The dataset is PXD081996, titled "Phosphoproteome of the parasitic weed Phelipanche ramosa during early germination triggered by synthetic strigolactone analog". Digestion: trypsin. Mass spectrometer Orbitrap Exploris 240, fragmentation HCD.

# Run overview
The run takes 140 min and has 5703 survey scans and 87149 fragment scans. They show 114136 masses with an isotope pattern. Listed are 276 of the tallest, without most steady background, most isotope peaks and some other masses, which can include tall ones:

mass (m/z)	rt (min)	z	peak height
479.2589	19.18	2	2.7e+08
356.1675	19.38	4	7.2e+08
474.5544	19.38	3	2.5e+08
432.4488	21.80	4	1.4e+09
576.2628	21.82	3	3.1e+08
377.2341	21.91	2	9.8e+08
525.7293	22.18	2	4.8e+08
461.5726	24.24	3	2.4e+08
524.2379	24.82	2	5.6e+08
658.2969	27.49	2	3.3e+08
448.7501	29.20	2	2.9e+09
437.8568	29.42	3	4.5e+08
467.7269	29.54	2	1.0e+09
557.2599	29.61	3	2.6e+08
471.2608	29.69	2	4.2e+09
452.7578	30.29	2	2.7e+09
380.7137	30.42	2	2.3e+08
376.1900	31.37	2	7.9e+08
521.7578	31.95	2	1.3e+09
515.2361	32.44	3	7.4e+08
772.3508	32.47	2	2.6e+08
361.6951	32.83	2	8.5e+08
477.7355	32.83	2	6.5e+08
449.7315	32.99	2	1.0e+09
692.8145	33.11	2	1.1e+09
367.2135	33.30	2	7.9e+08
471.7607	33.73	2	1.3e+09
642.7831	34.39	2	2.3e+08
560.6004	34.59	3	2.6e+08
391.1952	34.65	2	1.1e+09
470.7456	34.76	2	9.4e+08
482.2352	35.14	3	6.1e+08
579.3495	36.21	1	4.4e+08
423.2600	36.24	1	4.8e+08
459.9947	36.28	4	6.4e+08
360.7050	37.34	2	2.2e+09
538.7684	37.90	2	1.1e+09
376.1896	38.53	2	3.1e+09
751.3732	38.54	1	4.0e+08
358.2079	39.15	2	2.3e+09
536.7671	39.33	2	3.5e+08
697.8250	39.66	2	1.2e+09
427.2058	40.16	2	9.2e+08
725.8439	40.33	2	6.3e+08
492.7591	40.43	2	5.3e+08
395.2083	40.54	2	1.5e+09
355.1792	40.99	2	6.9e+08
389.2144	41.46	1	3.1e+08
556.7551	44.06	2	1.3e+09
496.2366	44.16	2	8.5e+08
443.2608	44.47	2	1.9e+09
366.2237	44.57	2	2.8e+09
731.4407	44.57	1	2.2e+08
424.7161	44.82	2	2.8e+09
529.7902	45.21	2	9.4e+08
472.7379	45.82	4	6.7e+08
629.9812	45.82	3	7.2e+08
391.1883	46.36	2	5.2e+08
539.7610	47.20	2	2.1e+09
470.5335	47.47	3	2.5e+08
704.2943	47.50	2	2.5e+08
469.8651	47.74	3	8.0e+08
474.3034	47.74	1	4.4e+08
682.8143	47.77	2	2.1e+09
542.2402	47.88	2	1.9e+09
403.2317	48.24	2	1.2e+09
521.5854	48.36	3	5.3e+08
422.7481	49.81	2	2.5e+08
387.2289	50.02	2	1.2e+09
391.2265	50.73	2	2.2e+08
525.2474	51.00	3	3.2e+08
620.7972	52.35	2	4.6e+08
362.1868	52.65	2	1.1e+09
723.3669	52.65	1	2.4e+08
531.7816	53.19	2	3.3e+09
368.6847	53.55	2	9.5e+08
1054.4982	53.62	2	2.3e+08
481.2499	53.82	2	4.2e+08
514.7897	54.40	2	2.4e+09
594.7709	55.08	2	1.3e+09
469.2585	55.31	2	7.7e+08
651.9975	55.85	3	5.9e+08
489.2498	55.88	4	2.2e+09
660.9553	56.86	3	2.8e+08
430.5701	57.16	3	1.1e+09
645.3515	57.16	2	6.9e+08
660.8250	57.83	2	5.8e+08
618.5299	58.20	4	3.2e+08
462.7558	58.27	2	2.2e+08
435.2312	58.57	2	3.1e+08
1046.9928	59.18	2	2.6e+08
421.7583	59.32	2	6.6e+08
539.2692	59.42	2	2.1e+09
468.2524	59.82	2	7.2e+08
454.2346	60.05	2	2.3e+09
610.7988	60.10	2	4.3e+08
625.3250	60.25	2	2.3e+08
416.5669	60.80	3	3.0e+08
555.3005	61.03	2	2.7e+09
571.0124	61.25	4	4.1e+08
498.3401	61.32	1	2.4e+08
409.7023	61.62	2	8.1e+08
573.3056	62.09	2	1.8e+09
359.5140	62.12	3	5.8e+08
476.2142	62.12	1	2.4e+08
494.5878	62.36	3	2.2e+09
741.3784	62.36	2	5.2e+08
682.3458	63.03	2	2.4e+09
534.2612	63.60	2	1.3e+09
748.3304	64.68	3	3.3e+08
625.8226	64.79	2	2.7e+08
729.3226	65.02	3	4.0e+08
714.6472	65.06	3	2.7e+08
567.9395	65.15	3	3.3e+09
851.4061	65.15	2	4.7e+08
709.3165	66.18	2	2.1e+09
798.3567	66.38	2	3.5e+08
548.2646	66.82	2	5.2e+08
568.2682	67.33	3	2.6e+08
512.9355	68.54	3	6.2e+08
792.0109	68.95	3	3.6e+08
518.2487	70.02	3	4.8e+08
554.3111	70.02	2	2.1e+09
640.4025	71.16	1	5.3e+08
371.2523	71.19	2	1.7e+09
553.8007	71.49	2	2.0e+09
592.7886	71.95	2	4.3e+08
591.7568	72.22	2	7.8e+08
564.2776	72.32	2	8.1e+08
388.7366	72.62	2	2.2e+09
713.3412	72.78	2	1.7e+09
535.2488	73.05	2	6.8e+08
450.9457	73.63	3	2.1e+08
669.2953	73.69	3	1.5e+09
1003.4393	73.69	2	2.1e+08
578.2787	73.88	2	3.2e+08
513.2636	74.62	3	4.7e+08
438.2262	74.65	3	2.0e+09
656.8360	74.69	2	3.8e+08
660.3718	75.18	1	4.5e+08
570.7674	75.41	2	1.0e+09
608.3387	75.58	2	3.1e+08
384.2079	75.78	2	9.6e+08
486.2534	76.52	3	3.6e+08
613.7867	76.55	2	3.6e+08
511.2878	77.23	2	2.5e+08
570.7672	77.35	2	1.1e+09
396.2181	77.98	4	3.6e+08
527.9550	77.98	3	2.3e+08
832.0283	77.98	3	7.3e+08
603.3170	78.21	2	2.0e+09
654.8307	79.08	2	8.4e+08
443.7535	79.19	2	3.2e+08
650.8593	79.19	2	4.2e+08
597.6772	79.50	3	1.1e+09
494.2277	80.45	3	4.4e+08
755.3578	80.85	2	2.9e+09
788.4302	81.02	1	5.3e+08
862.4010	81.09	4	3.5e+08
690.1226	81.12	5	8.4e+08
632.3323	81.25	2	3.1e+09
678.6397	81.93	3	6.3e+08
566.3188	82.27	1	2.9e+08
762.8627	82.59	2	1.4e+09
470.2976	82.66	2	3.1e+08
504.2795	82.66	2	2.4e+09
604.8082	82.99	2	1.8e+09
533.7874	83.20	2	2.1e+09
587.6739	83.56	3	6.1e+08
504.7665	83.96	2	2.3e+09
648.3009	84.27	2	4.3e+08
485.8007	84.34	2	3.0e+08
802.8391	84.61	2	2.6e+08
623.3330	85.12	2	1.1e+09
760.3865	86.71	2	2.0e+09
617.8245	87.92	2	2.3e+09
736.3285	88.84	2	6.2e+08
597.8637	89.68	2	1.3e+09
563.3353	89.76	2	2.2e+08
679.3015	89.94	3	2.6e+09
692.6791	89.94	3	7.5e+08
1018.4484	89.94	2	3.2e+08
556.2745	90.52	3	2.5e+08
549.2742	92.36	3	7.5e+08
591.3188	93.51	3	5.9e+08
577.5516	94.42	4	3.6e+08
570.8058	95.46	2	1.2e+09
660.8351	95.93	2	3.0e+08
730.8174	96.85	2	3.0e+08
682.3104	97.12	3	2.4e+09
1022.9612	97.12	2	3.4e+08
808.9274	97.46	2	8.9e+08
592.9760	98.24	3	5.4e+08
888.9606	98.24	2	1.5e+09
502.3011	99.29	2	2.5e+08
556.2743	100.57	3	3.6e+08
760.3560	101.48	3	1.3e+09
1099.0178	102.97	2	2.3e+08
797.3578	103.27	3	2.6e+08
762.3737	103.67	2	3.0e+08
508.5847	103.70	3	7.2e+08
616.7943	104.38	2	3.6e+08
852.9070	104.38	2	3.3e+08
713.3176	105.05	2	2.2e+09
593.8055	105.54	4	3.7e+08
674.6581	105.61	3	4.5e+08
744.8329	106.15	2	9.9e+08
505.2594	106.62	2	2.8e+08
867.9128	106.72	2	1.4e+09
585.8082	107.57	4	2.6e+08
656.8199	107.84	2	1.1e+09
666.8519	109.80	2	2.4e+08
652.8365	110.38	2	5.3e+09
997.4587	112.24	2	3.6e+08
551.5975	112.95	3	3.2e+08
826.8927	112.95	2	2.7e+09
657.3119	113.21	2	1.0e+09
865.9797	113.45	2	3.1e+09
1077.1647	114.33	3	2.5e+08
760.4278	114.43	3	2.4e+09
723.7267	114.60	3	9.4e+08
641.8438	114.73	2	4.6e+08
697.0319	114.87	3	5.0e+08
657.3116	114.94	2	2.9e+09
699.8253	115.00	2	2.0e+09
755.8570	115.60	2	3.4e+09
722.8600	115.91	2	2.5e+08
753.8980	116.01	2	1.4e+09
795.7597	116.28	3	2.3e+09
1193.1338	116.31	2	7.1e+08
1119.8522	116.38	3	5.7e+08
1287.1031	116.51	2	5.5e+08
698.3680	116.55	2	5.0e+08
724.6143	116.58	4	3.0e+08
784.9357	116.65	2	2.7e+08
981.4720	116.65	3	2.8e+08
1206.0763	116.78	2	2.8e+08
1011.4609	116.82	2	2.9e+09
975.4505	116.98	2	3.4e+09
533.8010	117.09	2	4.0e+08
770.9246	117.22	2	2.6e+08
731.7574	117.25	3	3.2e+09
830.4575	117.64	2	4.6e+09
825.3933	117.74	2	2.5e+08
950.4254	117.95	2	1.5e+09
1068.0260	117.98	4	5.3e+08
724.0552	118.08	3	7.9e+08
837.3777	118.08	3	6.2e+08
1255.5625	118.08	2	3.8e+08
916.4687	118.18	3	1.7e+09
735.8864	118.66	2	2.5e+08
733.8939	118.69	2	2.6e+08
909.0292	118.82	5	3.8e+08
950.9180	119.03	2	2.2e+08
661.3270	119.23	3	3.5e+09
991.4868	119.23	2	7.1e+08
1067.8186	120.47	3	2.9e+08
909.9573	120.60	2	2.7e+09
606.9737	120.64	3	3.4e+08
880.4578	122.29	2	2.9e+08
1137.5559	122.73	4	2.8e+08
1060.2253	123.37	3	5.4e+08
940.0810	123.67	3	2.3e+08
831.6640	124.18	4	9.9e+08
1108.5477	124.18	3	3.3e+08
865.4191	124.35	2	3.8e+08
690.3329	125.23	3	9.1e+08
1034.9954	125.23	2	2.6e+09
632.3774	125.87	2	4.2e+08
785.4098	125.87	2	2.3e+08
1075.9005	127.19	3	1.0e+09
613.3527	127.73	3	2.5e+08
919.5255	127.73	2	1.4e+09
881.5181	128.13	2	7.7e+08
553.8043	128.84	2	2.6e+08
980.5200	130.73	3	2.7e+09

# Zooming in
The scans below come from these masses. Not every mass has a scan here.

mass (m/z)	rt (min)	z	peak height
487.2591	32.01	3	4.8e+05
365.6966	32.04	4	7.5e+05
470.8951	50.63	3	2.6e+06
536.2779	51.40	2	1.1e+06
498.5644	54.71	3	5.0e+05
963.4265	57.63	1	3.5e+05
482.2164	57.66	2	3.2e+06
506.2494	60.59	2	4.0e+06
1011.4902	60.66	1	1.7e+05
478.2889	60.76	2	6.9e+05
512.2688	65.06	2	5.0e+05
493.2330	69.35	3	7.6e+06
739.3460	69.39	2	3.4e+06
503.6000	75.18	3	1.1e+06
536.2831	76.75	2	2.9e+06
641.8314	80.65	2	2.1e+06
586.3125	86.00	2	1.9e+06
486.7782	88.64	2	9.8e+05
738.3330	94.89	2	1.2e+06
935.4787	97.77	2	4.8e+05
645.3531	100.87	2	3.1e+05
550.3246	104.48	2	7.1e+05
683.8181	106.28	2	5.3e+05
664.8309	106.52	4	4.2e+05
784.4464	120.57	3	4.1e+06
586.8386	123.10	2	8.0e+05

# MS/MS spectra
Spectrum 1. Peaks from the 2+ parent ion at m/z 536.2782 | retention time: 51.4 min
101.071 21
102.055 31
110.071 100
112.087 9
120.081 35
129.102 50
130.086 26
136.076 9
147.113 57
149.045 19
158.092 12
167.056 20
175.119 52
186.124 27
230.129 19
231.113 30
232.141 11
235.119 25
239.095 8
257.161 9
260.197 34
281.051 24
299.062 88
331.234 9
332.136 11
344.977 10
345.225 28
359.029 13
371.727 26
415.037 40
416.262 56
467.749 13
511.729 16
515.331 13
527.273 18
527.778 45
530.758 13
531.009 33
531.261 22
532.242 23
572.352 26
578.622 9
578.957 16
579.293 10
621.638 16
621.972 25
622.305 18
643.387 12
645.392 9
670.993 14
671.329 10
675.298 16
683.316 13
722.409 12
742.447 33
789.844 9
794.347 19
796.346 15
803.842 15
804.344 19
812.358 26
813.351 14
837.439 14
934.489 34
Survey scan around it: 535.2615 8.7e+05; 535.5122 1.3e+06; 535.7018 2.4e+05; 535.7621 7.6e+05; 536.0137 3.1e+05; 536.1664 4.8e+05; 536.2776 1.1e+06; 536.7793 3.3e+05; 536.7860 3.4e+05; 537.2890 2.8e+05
Proposed peptides: {"HPDGYIELK": 0.35, "HPDGYIEIK": 0.30, "HPDGYLEIK": 0.30}
Explained peaks, taking the likeliest candidate:
m/z 110.071: immonium H
m/z 147.113: y1
m/z 129.102: y1-H2O
m/z 260.197: y2
m/z 934.489: y8
m/z 102.055: immonium E
m/z 130.086: y1-NH3
m/z 812.358: b7
m/z 235.119: b2
m/z 794.347: b7-H2O
m/z 527.273: precursor-H2O^2
m/z 675.298: internal PDGYIE
m/z 837.439: y7
m/z 467.749: y8^2
m/z 683.316: b6
m/z 722.409: y6
m/z 332.136: b3-H2O
m/z 136.076: immonium Y

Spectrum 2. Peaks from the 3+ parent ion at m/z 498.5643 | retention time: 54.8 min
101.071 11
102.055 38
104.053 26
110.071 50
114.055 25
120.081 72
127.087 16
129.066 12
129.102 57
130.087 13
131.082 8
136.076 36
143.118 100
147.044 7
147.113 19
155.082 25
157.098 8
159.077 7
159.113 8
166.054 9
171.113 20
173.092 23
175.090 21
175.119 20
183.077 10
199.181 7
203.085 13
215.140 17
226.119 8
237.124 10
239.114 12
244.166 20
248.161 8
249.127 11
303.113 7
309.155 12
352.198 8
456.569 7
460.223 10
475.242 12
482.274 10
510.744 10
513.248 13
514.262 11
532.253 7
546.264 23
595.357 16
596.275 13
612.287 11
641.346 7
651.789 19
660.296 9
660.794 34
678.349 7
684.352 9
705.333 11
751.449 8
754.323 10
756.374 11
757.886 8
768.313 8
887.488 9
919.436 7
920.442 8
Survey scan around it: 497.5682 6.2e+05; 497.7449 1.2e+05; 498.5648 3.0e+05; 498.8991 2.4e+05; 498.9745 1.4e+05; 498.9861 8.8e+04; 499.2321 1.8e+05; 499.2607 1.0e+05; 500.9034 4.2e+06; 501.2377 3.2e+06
Proposed peptides: {"EAAMATYDKPIHM[Oxidation]": 0.99}
Explained peaks:
m/z 110.071: immonium H
m/z 102.055: a1
m/z 136.076: immonium Y
m/z 104.053: immonium M
m/z 546.264: y9^2
m/z 173.092: a2
m/z 513.248: y4
m/z 239.114: y2-CH4SO
m/z 514.262: y9-CH4SO^2
m/z 756.374: y6
m/z 460.223: y7^2
m/z 183.077: b2-H2O
m/z 510.744: y8^2
m/z 166.054: y1
m/z 352.198: y3-CH4SO
m/z 303.113: y2
m/z 641.346: y5
m/z 919.436: y7

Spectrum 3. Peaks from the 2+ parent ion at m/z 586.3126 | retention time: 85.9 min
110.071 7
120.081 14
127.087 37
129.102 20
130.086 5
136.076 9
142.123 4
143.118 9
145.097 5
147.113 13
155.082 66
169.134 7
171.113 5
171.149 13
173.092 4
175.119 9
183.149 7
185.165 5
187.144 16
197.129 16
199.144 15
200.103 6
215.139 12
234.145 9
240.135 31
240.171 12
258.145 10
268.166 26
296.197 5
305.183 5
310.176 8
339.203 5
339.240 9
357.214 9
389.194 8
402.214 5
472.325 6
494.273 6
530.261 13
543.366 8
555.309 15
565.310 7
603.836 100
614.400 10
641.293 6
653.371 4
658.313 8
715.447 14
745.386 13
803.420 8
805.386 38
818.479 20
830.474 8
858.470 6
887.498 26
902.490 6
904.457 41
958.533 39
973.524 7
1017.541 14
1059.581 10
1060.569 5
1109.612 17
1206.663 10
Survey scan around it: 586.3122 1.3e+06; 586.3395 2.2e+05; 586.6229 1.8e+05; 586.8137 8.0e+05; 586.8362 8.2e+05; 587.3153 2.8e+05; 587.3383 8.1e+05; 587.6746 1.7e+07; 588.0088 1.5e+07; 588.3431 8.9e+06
Proposed peptides: {"GPIVFQGYYK": 0.99}
Explained peaks:
m/z 155.082: b2
m/z 904.457: y7
m/z 805.386: y6
m/z 127.087: a2
m/z 268.166: b3
m/z 129.102: y1-H2O
m/z 120.081: immonium F
m/z 1017.541: y8
m/z 147.113: y1
m/z 530.261: y4
m/z 240.171: a3
m/z 136.076: immonium Y
m/z 310.176: y2
m/z 658.313: y5
m/z 641.293: y5-NH3
m/z 130.086: y1-NH3

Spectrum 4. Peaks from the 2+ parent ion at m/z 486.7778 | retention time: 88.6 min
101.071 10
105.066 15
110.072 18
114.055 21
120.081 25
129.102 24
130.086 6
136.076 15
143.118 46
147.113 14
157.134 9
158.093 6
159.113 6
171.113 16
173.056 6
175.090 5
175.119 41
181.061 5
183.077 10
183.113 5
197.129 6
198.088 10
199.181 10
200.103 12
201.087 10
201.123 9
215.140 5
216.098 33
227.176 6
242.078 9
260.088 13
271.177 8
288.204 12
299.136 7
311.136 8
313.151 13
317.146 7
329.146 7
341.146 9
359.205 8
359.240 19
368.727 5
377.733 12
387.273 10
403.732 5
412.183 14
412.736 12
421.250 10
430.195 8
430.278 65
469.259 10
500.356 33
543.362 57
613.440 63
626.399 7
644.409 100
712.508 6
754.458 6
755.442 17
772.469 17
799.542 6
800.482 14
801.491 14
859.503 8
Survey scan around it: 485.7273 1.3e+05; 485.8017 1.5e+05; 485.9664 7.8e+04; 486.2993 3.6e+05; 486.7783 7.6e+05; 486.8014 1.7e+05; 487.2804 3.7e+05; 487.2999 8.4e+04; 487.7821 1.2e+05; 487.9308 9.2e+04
Proposed peptides: {"EAASALAALR": 0.95}
Explained peaks:
m/z 430.278: y4
m/z 543.362: y5
m/z 175.119: y1
m/z 359.240: y3
m/z 755.442: y8-NH3
m/z 772.469: y8
m/z 412.183: b5-H2O
m/z 288.204: y2
m/z 377.733: y8-H2O^2
m/z 183.077: b2-H2O
m/z 201.087: b2
m/z 341.146: b4-H2O
m/z 430.195: b5
m/z 271.177: y2-NH3
m/z 158.093: y1-NH3
m/z 754.458: y8-H2O

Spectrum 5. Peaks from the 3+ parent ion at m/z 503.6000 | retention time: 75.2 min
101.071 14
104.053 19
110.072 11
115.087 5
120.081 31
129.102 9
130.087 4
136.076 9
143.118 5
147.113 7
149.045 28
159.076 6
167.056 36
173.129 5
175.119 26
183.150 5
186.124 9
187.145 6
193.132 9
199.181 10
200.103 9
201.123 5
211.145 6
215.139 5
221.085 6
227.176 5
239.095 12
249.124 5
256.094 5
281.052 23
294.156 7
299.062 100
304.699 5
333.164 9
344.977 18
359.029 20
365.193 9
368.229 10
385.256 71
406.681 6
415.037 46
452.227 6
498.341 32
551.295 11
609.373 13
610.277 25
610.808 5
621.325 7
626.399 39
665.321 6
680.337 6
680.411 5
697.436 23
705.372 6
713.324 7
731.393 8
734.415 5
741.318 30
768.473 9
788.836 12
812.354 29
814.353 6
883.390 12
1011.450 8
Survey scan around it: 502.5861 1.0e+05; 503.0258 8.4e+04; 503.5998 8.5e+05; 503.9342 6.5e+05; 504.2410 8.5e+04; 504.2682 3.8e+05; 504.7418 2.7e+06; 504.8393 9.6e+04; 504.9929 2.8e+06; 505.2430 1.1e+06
Proposed peptides: {"GVHAMGGMAAQIPIR": 0.99}
Explained peaks:
m/z 385.256: y3
m/z 626.399: y5
m/z 498.341: y4
m/z 741.318: b8
m/z 812.354: b9
m/z 175.119: y1
m/z 610.277: b7
m/z 697.436: y6
m/z 104.053: immonium M
m/z 101.071: immonium Q
m/z 609.373: y5-NH3
m/z 883.390: b10
m/z 110.072: immonium H
m/z 368.229: y3-NH3
m/z 129.102: a2
m/z 365.193: b4
m/z 768.473: y7
m/z 193.132: y3^2
m/z 200.103: internal AQ
m/z 1011.450: b11
m/z 713.324: a8
m/z 294.156: b3
m/z 406.681: b9^2
m/z 211.145: internal IP
m/z 183.150: internal IP-CO
m/z 680.411: y6-NH3

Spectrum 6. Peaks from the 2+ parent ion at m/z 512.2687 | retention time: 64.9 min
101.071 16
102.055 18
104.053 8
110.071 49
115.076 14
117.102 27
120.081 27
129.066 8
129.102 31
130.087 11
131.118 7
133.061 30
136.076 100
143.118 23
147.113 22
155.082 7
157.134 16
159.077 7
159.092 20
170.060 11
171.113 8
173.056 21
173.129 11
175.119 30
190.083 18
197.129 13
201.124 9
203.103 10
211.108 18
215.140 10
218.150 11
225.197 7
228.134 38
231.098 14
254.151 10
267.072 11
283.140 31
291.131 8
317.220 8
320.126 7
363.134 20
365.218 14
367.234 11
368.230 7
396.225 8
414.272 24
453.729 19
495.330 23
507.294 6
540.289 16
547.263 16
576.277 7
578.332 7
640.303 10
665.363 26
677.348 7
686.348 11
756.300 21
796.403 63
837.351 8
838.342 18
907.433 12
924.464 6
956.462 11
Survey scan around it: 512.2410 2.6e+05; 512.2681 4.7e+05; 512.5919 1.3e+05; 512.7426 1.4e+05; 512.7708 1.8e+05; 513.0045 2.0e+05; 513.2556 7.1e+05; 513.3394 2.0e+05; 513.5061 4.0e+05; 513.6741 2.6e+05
Proposed peptides: {"VQMSAAAFAK": 0.99}
Explained peaks:
m/z 796.403: y8
m/z 228.134: b2
m/z 129.102: y1-H2O
m/z 120.081: immonium F
m/z 665.363: y7
m/z 147.113: y1
m/z 453.729: y9-H2O^2
m/z 211.108: b2-NH3
m/z 101.071: immonium Q
m/z 365.218: y3
m/z 907.433: y9-NH3
m/z 218.150: y2
m/z 130.087: y1-NH3
m/z 254.151: y5^2
m/z 201.124: y2-NH3
m/z 104.053: immonium M
m/z 578.332: y6
m/z 924.464: y9
m/z 507.294: y5

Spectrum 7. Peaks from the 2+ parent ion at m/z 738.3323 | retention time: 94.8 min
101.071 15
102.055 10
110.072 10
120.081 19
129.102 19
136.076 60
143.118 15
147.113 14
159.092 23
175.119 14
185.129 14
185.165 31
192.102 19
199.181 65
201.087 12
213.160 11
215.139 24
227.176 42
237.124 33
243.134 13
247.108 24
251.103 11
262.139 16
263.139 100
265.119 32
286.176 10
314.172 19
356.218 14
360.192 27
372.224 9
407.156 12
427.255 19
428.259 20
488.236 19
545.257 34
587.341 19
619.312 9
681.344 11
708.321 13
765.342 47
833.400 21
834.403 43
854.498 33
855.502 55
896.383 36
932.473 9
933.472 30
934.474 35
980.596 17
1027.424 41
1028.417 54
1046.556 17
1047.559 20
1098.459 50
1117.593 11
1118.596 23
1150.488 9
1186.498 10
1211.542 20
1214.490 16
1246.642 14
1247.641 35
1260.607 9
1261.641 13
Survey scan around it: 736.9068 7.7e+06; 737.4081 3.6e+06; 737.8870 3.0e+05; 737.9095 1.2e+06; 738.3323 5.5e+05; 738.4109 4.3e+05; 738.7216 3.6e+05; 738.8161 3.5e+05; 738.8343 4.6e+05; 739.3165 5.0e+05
Proposed peptides: {"YTIAMMGYGPEDK": 0.99}
Explained peaks:
m/z 136.076: immonium Y
m/z 1098.459: y10
m/z 765.342: y7
m/z 1027.424: y9
m/z 896.383: y8
m/z 545.257: y5
m/z 237.124: a2
m/z 265.119: b2
m/z 360.192: b3-H2O
m/z 247.108: b2-H2O
m/z 1211.542: y11
m/z 488.236: y4
m/z 129.102: y1-H2O
m/z 262.139: y2
m/z 147.113: y1
m/z 708.321: y6
m/z 286.176: internal TIA
m/z 102.055: immonium E

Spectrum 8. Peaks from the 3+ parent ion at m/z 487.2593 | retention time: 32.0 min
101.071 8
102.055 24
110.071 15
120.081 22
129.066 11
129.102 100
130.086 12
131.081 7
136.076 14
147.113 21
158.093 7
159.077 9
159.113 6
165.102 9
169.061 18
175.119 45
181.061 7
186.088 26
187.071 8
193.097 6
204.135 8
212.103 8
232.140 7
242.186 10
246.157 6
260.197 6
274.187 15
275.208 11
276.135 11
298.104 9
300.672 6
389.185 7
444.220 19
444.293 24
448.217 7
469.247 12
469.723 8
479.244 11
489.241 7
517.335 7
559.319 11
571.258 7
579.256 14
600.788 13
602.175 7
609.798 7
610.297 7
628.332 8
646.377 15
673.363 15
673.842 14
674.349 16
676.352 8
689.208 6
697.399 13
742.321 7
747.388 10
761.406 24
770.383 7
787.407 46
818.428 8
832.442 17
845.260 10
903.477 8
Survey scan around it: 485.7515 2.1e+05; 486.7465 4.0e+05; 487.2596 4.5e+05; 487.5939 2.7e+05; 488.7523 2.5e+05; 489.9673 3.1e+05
Proposed peptides: {"LKEGEAADEELKK": 0.99}
Explained peaks:
m/z 129.102: y1-H2O
m/z 102.055: immonium E
m/z 761.406: y6
m/z 147.113: y1
m/z 832.442: y7
m/z 674.349: y12^2 iso1
m/z 646.377: y5
m/z 673.842: y12^2
m/z 600.788: y11-H2O^2
m/z 130.086: y1-NH3
m/z 275.208: y2
m/z 242.186: b2
m/z 628.332: b6
m/z 903.477: y8
m/z 610.297: y11^2 iso1
m/z 609.798: y11^2
m/z 517.335: y4

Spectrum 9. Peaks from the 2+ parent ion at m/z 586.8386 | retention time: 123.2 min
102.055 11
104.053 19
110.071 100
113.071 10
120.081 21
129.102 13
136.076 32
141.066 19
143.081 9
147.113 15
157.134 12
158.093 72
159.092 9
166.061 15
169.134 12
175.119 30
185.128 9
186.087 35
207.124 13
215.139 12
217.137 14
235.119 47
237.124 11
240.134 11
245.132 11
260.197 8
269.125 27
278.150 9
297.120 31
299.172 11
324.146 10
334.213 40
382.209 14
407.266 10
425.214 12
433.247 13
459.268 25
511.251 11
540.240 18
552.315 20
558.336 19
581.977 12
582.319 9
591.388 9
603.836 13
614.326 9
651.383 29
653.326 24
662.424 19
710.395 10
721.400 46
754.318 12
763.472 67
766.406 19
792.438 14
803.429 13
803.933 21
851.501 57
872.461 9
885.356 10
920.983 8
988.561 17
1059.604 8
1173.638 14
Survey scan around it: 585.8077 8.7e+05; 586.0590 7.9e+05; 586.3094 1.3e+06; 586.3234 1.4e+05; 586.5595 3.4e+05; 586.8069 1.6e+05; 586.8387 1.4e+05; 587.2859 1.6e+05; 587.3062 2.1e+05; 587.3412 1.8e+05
Proposed peptides: {"[Gln->pyro-Glu]-QGGAITAALFLK": 0.99}
Explained peaks:
m/z 763.472: y7
m/z 297.120: b4
m/z 269.125: a4
m/z 653.326: b8
m/z 120.081: immonium F
m/z 662.424: y6
m/z 766.406: b9
m/z 141.066: a2
m/z 147.113: y1
m/z 129.102: y1-H2O
m/z 511.251: b6
m/z 407.266: y3
m/z 591.388: y5
m/z 260.197: y2

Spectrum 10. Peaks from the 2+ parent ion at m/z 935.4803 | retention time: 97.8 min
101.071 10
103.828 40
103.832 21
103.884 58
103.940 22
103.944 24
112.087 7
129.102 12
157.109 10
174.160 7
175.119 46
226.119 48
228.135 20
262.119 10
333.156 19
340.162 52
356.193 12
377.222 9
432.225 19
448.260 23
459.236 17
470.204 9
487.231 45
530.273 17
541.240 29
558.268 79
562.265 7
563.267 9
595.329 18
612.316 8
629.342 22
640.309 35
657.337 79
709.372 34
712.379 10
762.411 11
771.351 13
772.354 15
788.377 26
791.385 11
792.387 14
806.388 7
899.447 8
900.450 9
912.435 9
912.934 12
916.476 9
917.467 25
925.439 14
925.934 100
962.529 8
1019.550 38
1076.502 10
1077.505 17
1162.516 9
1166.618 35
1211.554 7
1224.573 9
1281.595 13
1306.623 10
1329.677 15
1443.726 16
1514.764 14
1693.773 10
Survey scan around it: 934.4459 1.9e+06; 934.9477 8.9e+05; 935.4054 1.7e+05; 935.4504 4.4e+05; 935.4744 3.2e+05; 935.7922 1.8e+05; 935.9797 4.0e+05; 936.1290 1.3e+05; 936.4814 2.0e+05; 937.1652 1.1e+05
Proposed peptides: {"VQQANYFGSLTQASSIR": 0.99}
Explained peaks:
m/z 175.119: y1
m/z 1019.550: y10
m/z 1166.618: y11
m/z 228.135: b2
m/z 1443.726: y13
m/z 1329.677: y12
m/z 1514.764: y14
m/z 356.193: b3
m/z 762.411: y7
m/z 101.071: immonium Q
m/z 157.109: y1-H2O
m/z 962.529: y9
m/z 112.087: immonium R-NH3

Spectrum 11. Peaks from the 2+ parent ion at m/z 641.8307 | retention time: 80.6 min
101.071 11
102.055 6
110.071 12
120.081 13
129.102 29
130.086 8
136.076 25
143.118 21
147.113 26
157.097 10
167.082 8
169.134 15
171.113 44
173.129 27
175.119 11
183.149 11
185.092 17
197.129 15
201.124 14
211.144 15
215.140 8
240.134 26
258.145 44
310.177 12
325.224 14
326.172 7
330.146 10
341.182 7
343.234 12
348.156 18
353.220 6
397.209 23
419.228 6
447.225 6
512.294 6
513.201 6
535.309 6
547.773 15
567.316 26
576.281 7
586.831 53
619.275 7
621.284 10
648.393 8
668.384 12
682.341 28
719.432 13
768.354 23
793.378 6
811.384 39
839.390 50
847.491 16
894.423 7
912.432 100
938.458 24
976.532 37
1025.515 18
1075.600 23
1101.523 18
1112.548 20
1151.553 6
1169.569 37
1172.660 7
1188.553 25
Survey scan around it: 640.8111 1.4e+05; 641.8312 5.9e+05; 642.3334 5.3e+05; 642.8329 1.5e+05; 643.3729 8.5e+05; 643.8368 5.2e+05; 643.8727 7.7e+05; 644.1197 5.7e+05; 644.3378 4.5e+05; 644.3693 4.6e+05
Proposed peptides: {"LGSLTEDGLSYK": 0.99}
Explained peaks:
m/z 912.432: y8
m/z 171.113: b2
m/z 258.145: b3
m/z 811.384: y7
m/z 1169.569: y11
m/z 129.102: y1-H2O
m/z 682.341: y6
m/z 173.129: internal SL-CO
m/z 240.134: b3-H2O
m/z 147.113: y1
m/z 567.316: y5
m/z 136.076: immonium Y
m/z 397.209: y3
m/z 143.118: a2
m/z 1112.548: y10
m/z 1025.515: y9
m/z 547.773: y10-H2O^2
m/z 197.129: internal LT-H2O
m/z 201.124: internal SL
m/z 310.177: y2
m/z 130.086: y1-NH3
m/z 215.140: internal LT
m/z 894.423: y8-H2O
m/z 576.281: y11-H2O^2
m/z 353.220: b4-H2O
m/z 793.378: y7-H2O
m/z 102.055: immonium E
m/z 1151.553: y11-H2O

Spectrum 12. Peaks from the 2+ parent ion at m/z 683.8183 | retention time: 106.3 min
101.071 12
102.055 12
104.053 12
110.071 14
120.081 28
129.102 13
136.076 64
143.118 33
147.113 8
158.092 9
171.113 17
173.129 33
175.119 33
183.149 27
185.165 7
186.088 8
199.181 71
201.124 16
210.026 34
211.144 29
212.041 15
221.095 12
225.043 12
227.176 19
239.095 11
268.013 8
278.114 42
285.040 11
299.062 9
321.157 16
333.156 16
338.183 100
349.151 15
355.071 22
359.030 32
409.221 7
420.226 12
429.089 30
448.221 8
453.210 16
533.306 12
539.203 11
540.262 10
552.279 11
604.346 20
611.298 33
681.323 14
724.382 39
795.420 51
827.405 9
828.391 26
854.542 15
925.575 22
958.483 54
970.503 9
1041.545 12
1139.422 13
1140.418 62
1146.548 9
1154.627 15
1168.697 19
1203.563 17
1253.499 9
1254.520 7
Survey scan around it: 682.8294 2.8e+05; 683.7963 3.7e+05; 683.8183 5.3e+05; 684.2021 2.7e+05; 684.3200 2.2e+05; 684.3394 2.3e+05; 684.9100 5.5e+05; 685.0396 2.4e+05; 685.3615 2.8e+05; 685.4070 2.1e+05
Proposed peptides: {"YGGMYALAMAYR": 0.99}
Explained peaks:
m/z 338.183: y2
m/z 136.076: immonium Y
m/z 958.483: y8
m/z 795.420: y7
m/z 278.114: b3
m/z 724.382: y6
m/z 175.119: y1
m/z 611.298: y5
m/z 1203.563: y11
m/z 321.157: y2-NH3
m/z 221.095: b2
m/z 104.053: immonium M
m/z 540.262: y4
m/z 158.092: y1-NH3
m/z 1146.548: y10
m/z 409.221: y3

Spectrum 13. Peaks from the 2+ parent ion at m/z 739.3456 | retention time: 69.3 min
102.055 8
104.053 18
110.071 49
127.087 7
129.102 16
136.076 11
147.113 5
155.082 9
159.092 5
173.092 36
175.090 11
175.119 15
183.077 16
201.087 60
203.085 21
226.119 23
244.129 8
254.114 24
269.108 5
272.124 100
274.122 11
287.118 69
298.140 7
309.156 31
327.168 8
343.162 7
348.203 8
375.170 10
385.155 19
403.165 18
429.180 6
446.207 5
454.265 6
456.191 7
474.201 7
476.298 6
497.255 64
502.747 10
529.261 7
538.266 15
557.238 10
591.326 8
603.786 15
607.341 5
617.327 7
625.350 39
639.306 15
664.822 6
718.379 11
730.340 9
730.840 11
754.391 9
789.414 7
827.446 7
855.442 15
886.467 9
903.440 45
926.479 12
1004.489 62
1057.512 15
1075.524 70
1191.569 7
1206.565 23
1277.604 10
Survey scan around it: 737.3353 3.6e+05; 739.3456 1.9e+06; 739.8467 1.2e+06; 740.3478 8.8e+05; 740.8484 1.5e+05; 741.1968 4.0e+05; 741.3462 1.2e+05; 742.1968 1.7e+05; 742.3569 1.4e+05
Compared with scan 2, the neutral mass is about 15.99 Da lighter. Moved by the same mass, divided by the ion's charge: scan 2's y2 to 287.118, y4 to 497.255, y5 to 625.350, y7 to 903.440, y8^2 to 502.747.
Proposed peptides: {"EAAMATYDKPIHM": 0.99}
Explained peaks:
m/z 272.124: b3
m/z 1075.524: y9
m/z 287.118: y2
m/z 497.255: y4
m/z 1004.489: y8
m/z 201.087: b2
m/z 110.071: immonium H
m/z 903.440: y7
m/z 625.350: y5
m/z 173.092: a2
m/z 254.114: b3-H2O
m/z 1206.565: y10
m/z 203.085: internal AM
m/z 385.155: b4-H2O
m/z 104.053: immonium M
m/z 403.165: b4
m/z 183.077: b2-H2O
m/z 538.266: y9^2
m/z 1057.512: y9-H2O
m/z 639.306: y11^2
m/z 603.786: y10^2
m/z 274.122: internal AAM
m/z 175.090: internal AM-CO
m/z 136.076: immonium Y
m/z 730.840: precursor-H2O^2 iso1
m/z 375.170: a4
m/z 1277.604: y11
m/z 502.747: y8^2
m/z 557.238: b6-H2O
m/z 730.340: precursor-H2O^2
m/z 102.055: a1
m/z 244.129: a3
m/z 348.203: internal PIH
m/z 474.201: b5
m/z 456.191: b5-H2O
m/z 1191.569: b11
m/z 529.261: y9-H2O^2
m/z 476.298: internal KPIH
m/z 664.822: b12^2
m/z 454.265: internal DKPI
m/z 269.108: y2-H2O
m/z 446.207: a5

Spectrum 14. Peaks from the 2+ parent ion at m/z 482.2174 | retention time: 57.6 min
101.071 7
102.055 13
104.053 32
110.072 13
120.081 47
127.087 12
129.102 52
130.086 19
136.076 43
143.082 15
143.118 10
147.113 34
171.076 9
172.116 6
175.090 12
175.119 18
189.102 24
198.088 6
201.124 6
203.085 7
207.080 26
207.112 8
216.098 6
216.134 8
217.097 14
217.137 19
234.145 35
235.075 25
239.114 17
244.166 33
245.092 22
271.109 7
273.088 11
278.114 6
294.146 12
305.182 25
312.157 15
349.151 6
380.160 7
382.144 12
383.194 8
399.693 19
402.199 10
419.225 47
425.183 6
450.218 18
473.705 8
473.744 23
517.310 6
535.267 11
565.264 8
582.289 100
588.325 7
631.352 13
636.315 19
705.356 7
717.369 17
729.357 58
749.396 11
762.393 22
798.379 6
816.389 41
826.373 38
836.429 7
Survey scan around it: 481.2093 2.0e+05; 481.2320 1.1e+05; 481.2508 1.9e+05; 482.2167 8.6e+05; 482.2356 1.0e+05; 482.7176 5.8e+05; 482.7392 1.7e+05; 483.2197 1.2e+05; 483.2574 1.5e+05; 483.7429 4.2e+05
Proposed peptides: {"M[Oxidation]SFYNASK": 0.99}
Explained peaks:
m/z 582.289: y5
m/z 729.357: y6
m/z 129.102: y1-H2O
m/z 419.225: y4
m/z 120.081: immonium F
m/z 136.076: immonium Y
m/z 816.389: y7
m/z 234.145: y2
m/z 147.113: y1
m/z 104.053: immonium M
m/z 207.080: a2
m/z 305.182: y3
m/z 235.075: b2
m/z 130.086: y1-NH3
m/z 399.693: y7-H2O^2
m/z 450.218: precursor-CH4SO^2
m/z 382.144: b3
m/z 402.199: y4-NH3
m/z 171.076: b2-CH4SO
m/z 473.705: precursor-NH3^2
m/z 216.134: y2-H2O
m/z 565.264: y5-NH3
m/z 278.114: internal YN
m/z 349.151: internal YNA
m/z 798.379: y7-H2O
m/z 425.183: internal FYN

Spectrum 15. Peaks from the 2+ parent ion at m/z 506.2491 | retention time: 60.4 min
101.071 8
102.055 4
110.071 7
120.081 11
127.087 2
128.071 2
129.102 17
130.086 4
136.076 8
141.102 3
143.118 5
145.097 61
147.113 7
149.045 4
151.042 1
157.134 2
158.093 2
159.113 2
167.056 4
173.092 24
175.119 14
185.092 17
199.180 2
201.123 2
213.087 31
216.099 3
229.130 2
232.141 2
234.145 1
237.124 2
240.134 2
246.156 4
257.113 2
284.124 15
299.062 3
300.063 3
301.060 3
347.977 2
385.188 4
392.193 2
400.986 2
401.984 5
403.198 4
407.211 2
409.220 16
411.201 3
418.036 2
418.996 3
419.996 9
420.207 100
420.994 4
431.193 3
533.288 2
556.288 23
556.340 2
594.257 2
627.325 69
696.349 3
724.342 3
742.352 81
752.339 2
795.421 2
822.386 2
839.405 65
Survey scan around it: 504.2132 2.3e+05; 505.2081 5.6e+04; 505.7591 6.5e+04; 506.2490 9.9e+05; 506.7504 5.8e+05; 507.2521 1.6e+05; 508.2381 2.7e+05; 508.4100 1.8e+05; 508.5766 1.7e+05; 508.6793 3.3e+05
Proposed peptides: {"TAPDAFYAR": 0.99}
Explained peaks:
m/z 420.207: y7^2
m/z 742.352: y6
m/z 627.325: y5
m/z 839.405: y7
m/z 145.097: a2
m/z 213.087: internal PD
m/z 173.092: b2
m/z 556.288: y4
m/z 185.092: internal PD-CO
m/z 409.220: y3
m/z 284.124: internal APD
m/z 175.119: y1
m/z 120.081: immonium F
m/z 136.076: immonium Y
m/z 246.156: y2
m/z 431.193: internal PDAF
m/z 411.201: y7-H2O^2
m/z 724.342: y6-H2O
m/z 158.093: y1-NH3
m/z 594.257: internal PDAFY
m/z 392.193: y3-NH3
m/z 229.130: y2-NH3
m/z 822.386: y7-NH3

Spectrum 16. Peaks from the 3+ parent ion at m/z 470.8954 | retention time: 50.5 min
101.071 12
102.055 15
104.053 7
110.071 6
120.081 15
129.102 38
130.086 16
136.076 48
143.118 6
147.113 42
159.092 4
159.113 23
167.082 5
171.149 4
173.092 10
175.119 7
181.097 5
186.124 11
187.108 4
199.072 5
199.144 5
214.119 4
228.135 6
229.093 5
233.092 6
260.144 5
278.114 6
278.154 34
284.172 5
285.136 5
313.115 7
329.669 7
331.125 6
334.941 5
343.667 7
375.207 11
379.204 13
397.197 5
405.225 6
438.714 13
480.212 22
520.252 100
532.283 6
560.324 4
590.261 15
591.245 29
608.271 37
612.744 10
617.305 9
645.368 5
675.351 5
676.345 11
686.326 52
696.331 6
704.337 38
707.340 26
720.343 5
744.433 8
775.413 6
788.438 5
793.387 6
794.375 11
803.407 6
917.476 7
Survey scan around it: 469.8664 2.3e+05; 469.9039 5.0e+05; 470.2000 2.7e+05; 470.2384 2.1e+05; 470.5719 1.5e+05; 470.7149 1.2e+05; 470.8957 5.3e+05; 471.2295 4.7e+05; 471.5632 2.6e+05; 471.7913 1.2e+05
Proposed peptides: {"R[Methyl]FSDPSVQSDMK": 0.65, "RFSD[Methyl]PSVQSDMK": 0.20}
Explained peaks, taking the likeliest candidate:
m/z 520.252: b4
m/z 686.326: b6-H2O
m/z 147.113: y1
m/z 704.337: b6
m/z 129.102: y1-H2O
m/z 608.271: y5
m/z 278.154: y2
m/z 591.245: y5-NH3
m/z 707.340: y6
m/z 159.113: internal SV-CO
m/z 480.212: y4
m/z 130.086: y1-NH3
m/z 120.081: immonium F
m/z 590.261: y5-H2O
m/z 101.071: immonium Q
m/z 676.345: a6
m/z 794.375: y7
m/z 617.305: b5
m/z 104.053: immonium M
m/z 313.115: internal QSD-H2O
m/z 343.667: b6-H2O^2
m/z 331.125: internal QSD
m/z 803.407: b7
m/z 775.413: a7
m/z 405.225: b3
m/z 228.135: internal VQ
m/z 260.144: y2-H2O
m/z 187.108: internal SV

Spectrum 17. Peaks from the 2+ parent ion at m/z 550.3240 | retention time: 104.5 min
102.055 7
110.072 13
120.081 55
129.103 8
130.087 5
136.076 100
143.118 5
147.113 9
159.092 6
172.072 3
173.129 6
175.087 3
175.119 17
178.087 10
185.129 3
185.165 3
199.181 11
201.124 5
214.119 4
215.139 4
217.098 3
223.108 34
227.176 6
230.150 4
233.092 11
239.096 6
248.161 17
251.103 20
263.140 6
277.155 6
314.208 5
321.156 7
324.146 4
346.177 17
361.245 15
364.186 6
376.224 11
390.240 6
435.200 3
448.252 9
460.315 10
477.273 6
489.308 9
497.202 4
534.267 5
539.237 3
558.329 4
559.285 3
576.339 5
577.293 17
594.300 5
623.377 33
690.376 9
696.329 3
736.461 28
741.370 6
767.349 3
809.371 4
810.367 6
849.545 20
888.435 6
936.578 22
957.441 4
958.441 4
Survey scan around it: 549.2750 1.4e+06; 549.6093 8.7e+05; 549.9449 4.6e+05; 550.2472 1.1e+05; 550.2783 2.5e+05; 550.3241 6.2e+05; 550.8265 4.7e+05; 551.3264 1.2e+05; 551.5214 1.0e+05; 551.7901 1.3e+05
Proposed peptides: {"YSLIYVITK": 0.99}
Explained peaks:
m/z 136.076: immonium Y
m/z 223.108: a2
m/z 623.377: y5
m/z 736.461: y6
m/z 936.578: y8
m/z 849.545: y7
m/z 251.103: b2
m/z 248.161: y2
m/z 346.177: b3-H2O
m/z 361.245: y3
m/z 199.181: internal LI-CO
m/z 376.224: internal IYV
m/z 233.092: b2-H2O
m/z 460.315: y4
m/z 147.113: y1
m/z 489.308: internal LIYV
m/z 129.103: y1-H2O
m/z 227.176: internal LI
m/z 477.273: b4
m/z 364.186: b3
m/z 263.140: internal YV
m/z 173.129: internal SL-CO
m/z 390.240: internal LIY
m/z 277.155: internal IY
m/z 201.124: internal SL
m/z 130.087: y1-NH3
m/z 314.208: internal SLI
m/z 215.139: internal IT
m/z 230.150: y2-H2O

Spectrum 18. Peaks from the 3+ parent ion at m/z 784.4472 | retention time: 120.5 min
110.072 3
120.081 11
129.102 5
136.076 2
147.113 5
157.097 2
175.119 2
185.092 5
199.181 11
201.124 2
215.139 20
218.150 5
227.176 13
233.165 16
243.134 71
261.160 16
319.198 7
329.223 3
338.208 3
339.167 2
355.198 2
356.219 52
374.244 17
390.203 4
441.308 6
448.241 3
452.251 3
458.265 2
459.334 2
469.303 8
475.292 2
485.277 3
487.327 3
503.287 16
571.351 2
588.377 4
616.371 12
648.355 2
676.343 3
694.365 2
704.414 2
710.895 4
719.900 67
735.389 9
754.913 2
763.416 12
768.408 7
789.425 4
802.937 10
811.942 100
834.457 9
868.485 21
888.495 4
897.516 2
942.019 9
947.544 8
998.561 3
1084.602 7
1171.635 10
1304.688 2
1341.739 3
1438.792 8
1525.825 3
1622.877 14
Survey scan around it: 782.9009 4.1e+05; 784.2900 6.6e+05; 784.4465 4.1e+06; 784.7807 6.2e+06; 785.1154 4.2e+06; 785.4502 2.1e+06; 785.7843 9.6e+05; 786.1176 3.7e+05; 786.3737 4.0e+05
Proposed peptides: {"IELIFIPSPGIGHLVSTVEMAK": 0.90}
Explained peaks:
m/z 811.942: y16^2
m/z 243.134: b2
m/z 719.900: y14^2
m/z 356.219: b3
m/z 868.485: y17^2
m/z 215.139: a2
m/z 1622.877: y16
m/z 763.416: y15^2
m/z 616.371: b5
m/z 120.081: immonium F
m/z 802.937: y16-H2O^2
m/z 1171.635: y11
m/z 942.019: y18^2
m/z 1438.792: y14
m/z 469.303: b4
m/z 185.092: internal PS
m/z 129.102: y1-H2O
m/z 218.150: y2
m/z 147.113: y1
m/z 710.895: y14-H2O^2
m/z 998.561: y19^2
m/z 1525.825: y15
m/z 110.072: immonium H
m/z 1341.739: y13
m/z 338.208: b3-H2O
m/z 157.097: internal PS-CO
m/z 201.124: y2-NH3

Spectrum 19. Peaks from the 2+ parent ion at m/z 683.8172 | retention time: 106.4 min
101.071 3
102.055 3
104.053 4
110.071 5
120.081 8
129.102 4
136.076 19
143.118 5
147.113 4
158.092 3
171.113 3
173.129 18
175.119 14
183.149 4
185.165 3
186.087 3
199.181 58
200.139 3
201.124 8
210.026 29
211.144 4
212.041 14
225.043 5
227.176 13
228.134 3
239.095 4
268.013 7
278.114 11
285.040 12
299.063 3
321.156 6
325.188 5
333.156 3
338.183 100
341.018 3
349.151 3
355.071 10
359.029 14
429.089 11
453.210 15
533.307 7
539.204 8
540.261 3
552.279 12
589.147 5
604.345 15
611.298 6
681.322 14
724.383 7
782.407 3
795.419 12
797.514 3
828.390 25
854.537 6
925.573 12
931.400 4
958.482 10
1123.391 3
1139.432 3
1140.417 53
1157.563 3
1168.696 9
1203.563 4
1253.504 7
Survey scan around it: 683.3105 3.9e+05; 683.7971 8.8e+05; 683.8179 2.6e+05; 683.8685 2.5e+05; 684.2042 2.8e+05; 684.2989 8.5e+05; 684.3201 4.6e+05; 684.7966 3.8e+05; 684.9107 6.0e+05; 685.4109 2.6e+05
The same precursor as scan 12 and at about the same time. Shared peaks include that scan's y1, y2, y4, y5, y6, y7, y8 and y11.
Proposed peptides: {"YGGMYALAMAYR": 0.99}
Explained peaks:
m/z 338.183: y2
m/z 136.076: immonium Y
m/z 175.119: y1
m/z 795.419: y7
m/z 278.114: b3
m/z 958.482: y8
m/z 724.383: y6
m/z 611.298: y5
m/z 321.156: y2-NH3
m/z 104.053: immonium M
m/z 1203.563: y11
m/z 158.092: y1-NH3
m/z 540.261: y4

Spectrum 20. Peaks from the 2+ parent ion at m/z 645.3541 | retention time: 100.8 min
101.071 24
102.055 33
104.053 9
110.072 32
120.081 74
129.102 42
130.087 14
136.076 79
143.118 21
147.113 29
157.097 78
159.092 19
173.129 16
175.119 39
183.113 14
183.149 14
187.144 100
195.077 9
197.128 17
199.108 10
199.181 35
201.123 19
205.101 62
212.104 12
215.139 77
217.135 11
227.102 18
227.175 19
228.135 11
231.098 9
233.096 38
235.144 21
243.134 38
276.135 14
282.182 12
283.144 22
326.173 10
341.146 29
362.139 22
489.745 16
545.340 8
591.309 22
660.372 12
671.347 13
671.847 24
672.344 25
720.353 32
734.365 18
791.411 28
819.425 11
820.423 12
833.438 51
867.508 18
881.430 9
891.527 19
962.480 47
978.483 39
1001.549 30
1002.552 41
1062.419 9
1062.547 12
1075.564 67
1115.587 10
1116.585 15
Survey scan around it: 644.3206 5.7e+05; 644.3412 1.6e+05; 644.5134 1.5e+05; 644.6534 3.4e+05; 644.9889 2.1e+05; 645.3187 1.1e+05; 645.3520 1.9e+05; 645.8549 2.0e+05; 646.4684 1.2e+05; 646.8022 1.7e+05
Proposed peptides: {"TIIELESELSR": 0.90}
Explained peaks:
m/z 187.144: a2
m/z 215.139: b2
m/z 1075.564: y9
m/z 833.438: y7
m/z 962.480: y8
m/z 175.119: y1
m/z 102.055: immonium E
m/z 720.353: y6
m/z 591.309: y5
m/z 197.128: b2-H2O
m/z 1115.587: b10

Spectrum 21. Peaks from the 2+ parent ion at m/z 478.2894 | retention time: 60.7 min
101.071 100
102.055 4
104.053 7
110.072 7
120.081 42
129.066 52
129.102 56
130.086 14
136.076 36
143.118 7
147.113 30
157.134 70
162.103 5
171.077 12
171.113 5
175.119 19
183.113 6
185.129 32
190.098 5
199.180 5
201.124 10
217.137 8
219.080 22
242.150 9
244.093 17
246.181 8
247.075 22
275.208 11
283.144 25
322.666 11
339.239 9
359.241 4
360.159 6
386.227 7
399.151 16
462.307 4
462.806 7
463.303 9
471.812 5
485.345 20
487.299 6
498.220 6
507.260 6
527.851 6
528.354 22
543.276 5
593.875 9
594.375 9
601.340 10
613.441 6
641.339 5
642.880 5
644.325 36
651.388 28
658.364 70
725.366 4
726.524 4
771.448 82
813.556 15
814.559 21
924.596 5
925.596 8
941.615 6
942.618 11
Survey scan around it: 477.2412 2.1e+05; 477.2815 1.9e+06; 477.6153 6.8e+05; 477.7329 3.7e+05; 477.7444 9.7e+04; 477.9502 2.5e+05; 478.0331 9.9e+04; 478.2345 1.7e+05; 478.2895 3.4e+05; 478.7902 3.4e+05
Proposed peptides: {"AILGNQALR": 0.95}
Explained peaks:
m/z 101.071: immonium Q
m/z 771.448: y7
m/z 658.364: y6
m/z 157.134: a2
m/z 185.129: b2
m/z 175.119: y1
m/z 601.340: y5
m/z 386.227: y7^2
m/z 487.299: y4
m/z 641.339: y6-NH3
m/z 359.241: y3

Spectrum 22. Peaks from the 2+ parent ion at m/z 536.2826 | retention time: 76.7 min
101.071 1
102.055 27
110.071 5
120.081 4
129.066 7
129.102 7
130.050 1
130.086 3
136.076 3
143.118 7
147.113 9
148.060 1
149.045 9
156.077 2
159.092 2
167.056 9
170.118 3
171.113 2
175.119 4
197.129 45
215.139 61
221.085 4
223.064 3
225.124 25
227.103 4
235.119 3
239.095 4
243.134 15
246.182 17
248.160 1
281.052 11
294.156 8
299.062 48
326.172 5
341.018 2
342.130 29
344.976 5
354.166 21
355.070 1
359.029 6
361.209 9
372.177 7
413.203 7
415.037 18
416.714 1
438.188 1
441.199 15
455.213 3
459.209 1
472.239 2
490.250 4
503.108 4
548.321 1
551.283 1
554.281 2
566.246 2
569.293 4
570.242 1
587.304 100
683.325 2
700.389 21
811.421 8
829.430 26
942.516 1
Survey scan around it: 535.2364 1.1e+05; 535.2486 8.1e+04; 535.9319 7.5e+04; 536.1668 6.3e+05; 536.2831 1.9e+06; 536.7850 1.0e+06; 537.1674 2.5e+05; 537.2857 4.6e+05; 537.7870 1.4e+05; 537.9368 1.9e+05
Proposed peptides: {"EIELPEDVK": 0.99}
Explained peaks:
m/z 587.304: y5
m/z 215.139: a2
m/z 342.130: internal PED
m/z 102.055: a1
m/z 829.430: y7
m/z 225.124: b2-H2O
m/z 354.166: b3-H2O
m/z 700.389: y6
m/z 246.182: y2
m/z 243.134: b2
m/z 441.199: internal PEDV
m/z 147.113: y1
m/z 361.209: y3
m/z 294.156: y5^2
m/z 811.421: y7-H2O
m/z 372.177: b3
m/z 129.102: y1-H2O
m/z 490.250: y4
m/z 227.103: internal PE
m/z 569.293: y5-H2O
m/z 455.213: internal LPED
m/z 130.086: y1-NH3
m/z 472.239: y4-H2O
m/z 942.516: y8

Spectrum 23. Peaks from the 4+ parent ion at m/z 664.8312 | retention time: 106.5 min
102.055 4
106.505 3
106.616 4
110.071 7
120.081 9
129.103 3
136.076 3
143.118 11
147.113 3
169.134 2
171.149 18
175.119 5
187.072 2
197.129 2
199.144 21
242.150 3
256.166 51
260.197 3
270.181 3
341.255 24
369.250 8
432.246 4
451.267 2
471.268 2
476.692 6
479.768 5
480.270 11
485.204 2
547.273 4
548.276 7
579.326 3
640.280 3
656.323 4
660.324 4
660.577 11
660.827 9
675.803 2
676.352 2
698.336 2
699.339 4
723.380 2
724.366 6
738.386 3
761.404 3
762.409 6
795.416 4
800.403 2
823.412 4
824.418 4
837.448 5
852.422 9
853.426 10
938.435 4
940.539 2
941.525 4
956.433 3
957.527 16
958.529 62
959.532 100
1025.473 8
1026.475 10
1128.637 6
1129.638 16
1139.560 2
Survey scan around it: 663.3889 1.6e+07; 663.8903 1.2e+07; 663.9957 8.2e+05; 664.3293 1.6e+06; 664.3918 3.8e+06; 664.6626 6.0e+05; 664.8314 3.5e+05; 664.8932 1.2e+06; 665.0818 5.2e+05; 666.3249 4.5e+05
Proposed peptides: no confident match

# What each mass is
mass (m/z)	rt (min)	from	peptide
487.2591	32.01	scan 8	LKEGEAADEELKK
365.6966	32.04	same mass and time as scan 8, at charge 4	LKEGEAADEELKK
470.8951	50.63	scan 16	R[Methyl]FSDPSVQSDMK (site uncertain)
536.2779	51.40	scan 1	HPDGYIELK (I or L uncertain)
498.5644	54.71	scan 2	EAAMATYDKPIHM[Oxidation]
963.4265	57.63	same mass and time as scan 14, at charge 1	M[Oxidation]SFYNASK
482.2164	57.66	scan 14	M[Oxidation]SFYNASK
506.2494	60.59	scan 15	TAPDAFYAR
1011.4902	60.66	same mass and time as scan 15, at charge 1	TAPDAFYAR
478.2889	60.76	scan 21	AILGNQALR
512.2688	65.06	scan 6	VQMSAAAFAK
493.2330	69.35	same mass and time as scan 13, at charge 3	EAAMATYDKPIHM
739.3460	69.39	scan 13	EAAMATYDKPIHM
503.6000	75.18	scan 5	GVHAMGGMAAQIPIR
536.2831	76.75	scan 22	EIELPEDVK
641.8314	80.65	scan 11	LGSLTEDGLSYK
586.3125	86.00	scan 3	GPIVFQGYYK
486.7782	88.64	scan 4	EAASALAALR
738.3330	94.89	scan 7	YTIAMMGYGPEDK
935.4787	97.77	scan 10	VQQANYFGSLTQASSIR
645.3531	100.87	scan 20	TIIELESELSR
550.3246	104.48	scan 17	YSLIYVITK
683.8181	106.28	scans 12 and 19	YGGMYALAMAYR
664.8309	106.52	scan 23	unassigned
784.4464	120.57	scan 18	IELIFIPSPGIGHLVSTVEMAK
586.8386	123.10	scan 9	[Gln->pyro-Glu]-QGGAITAALFLK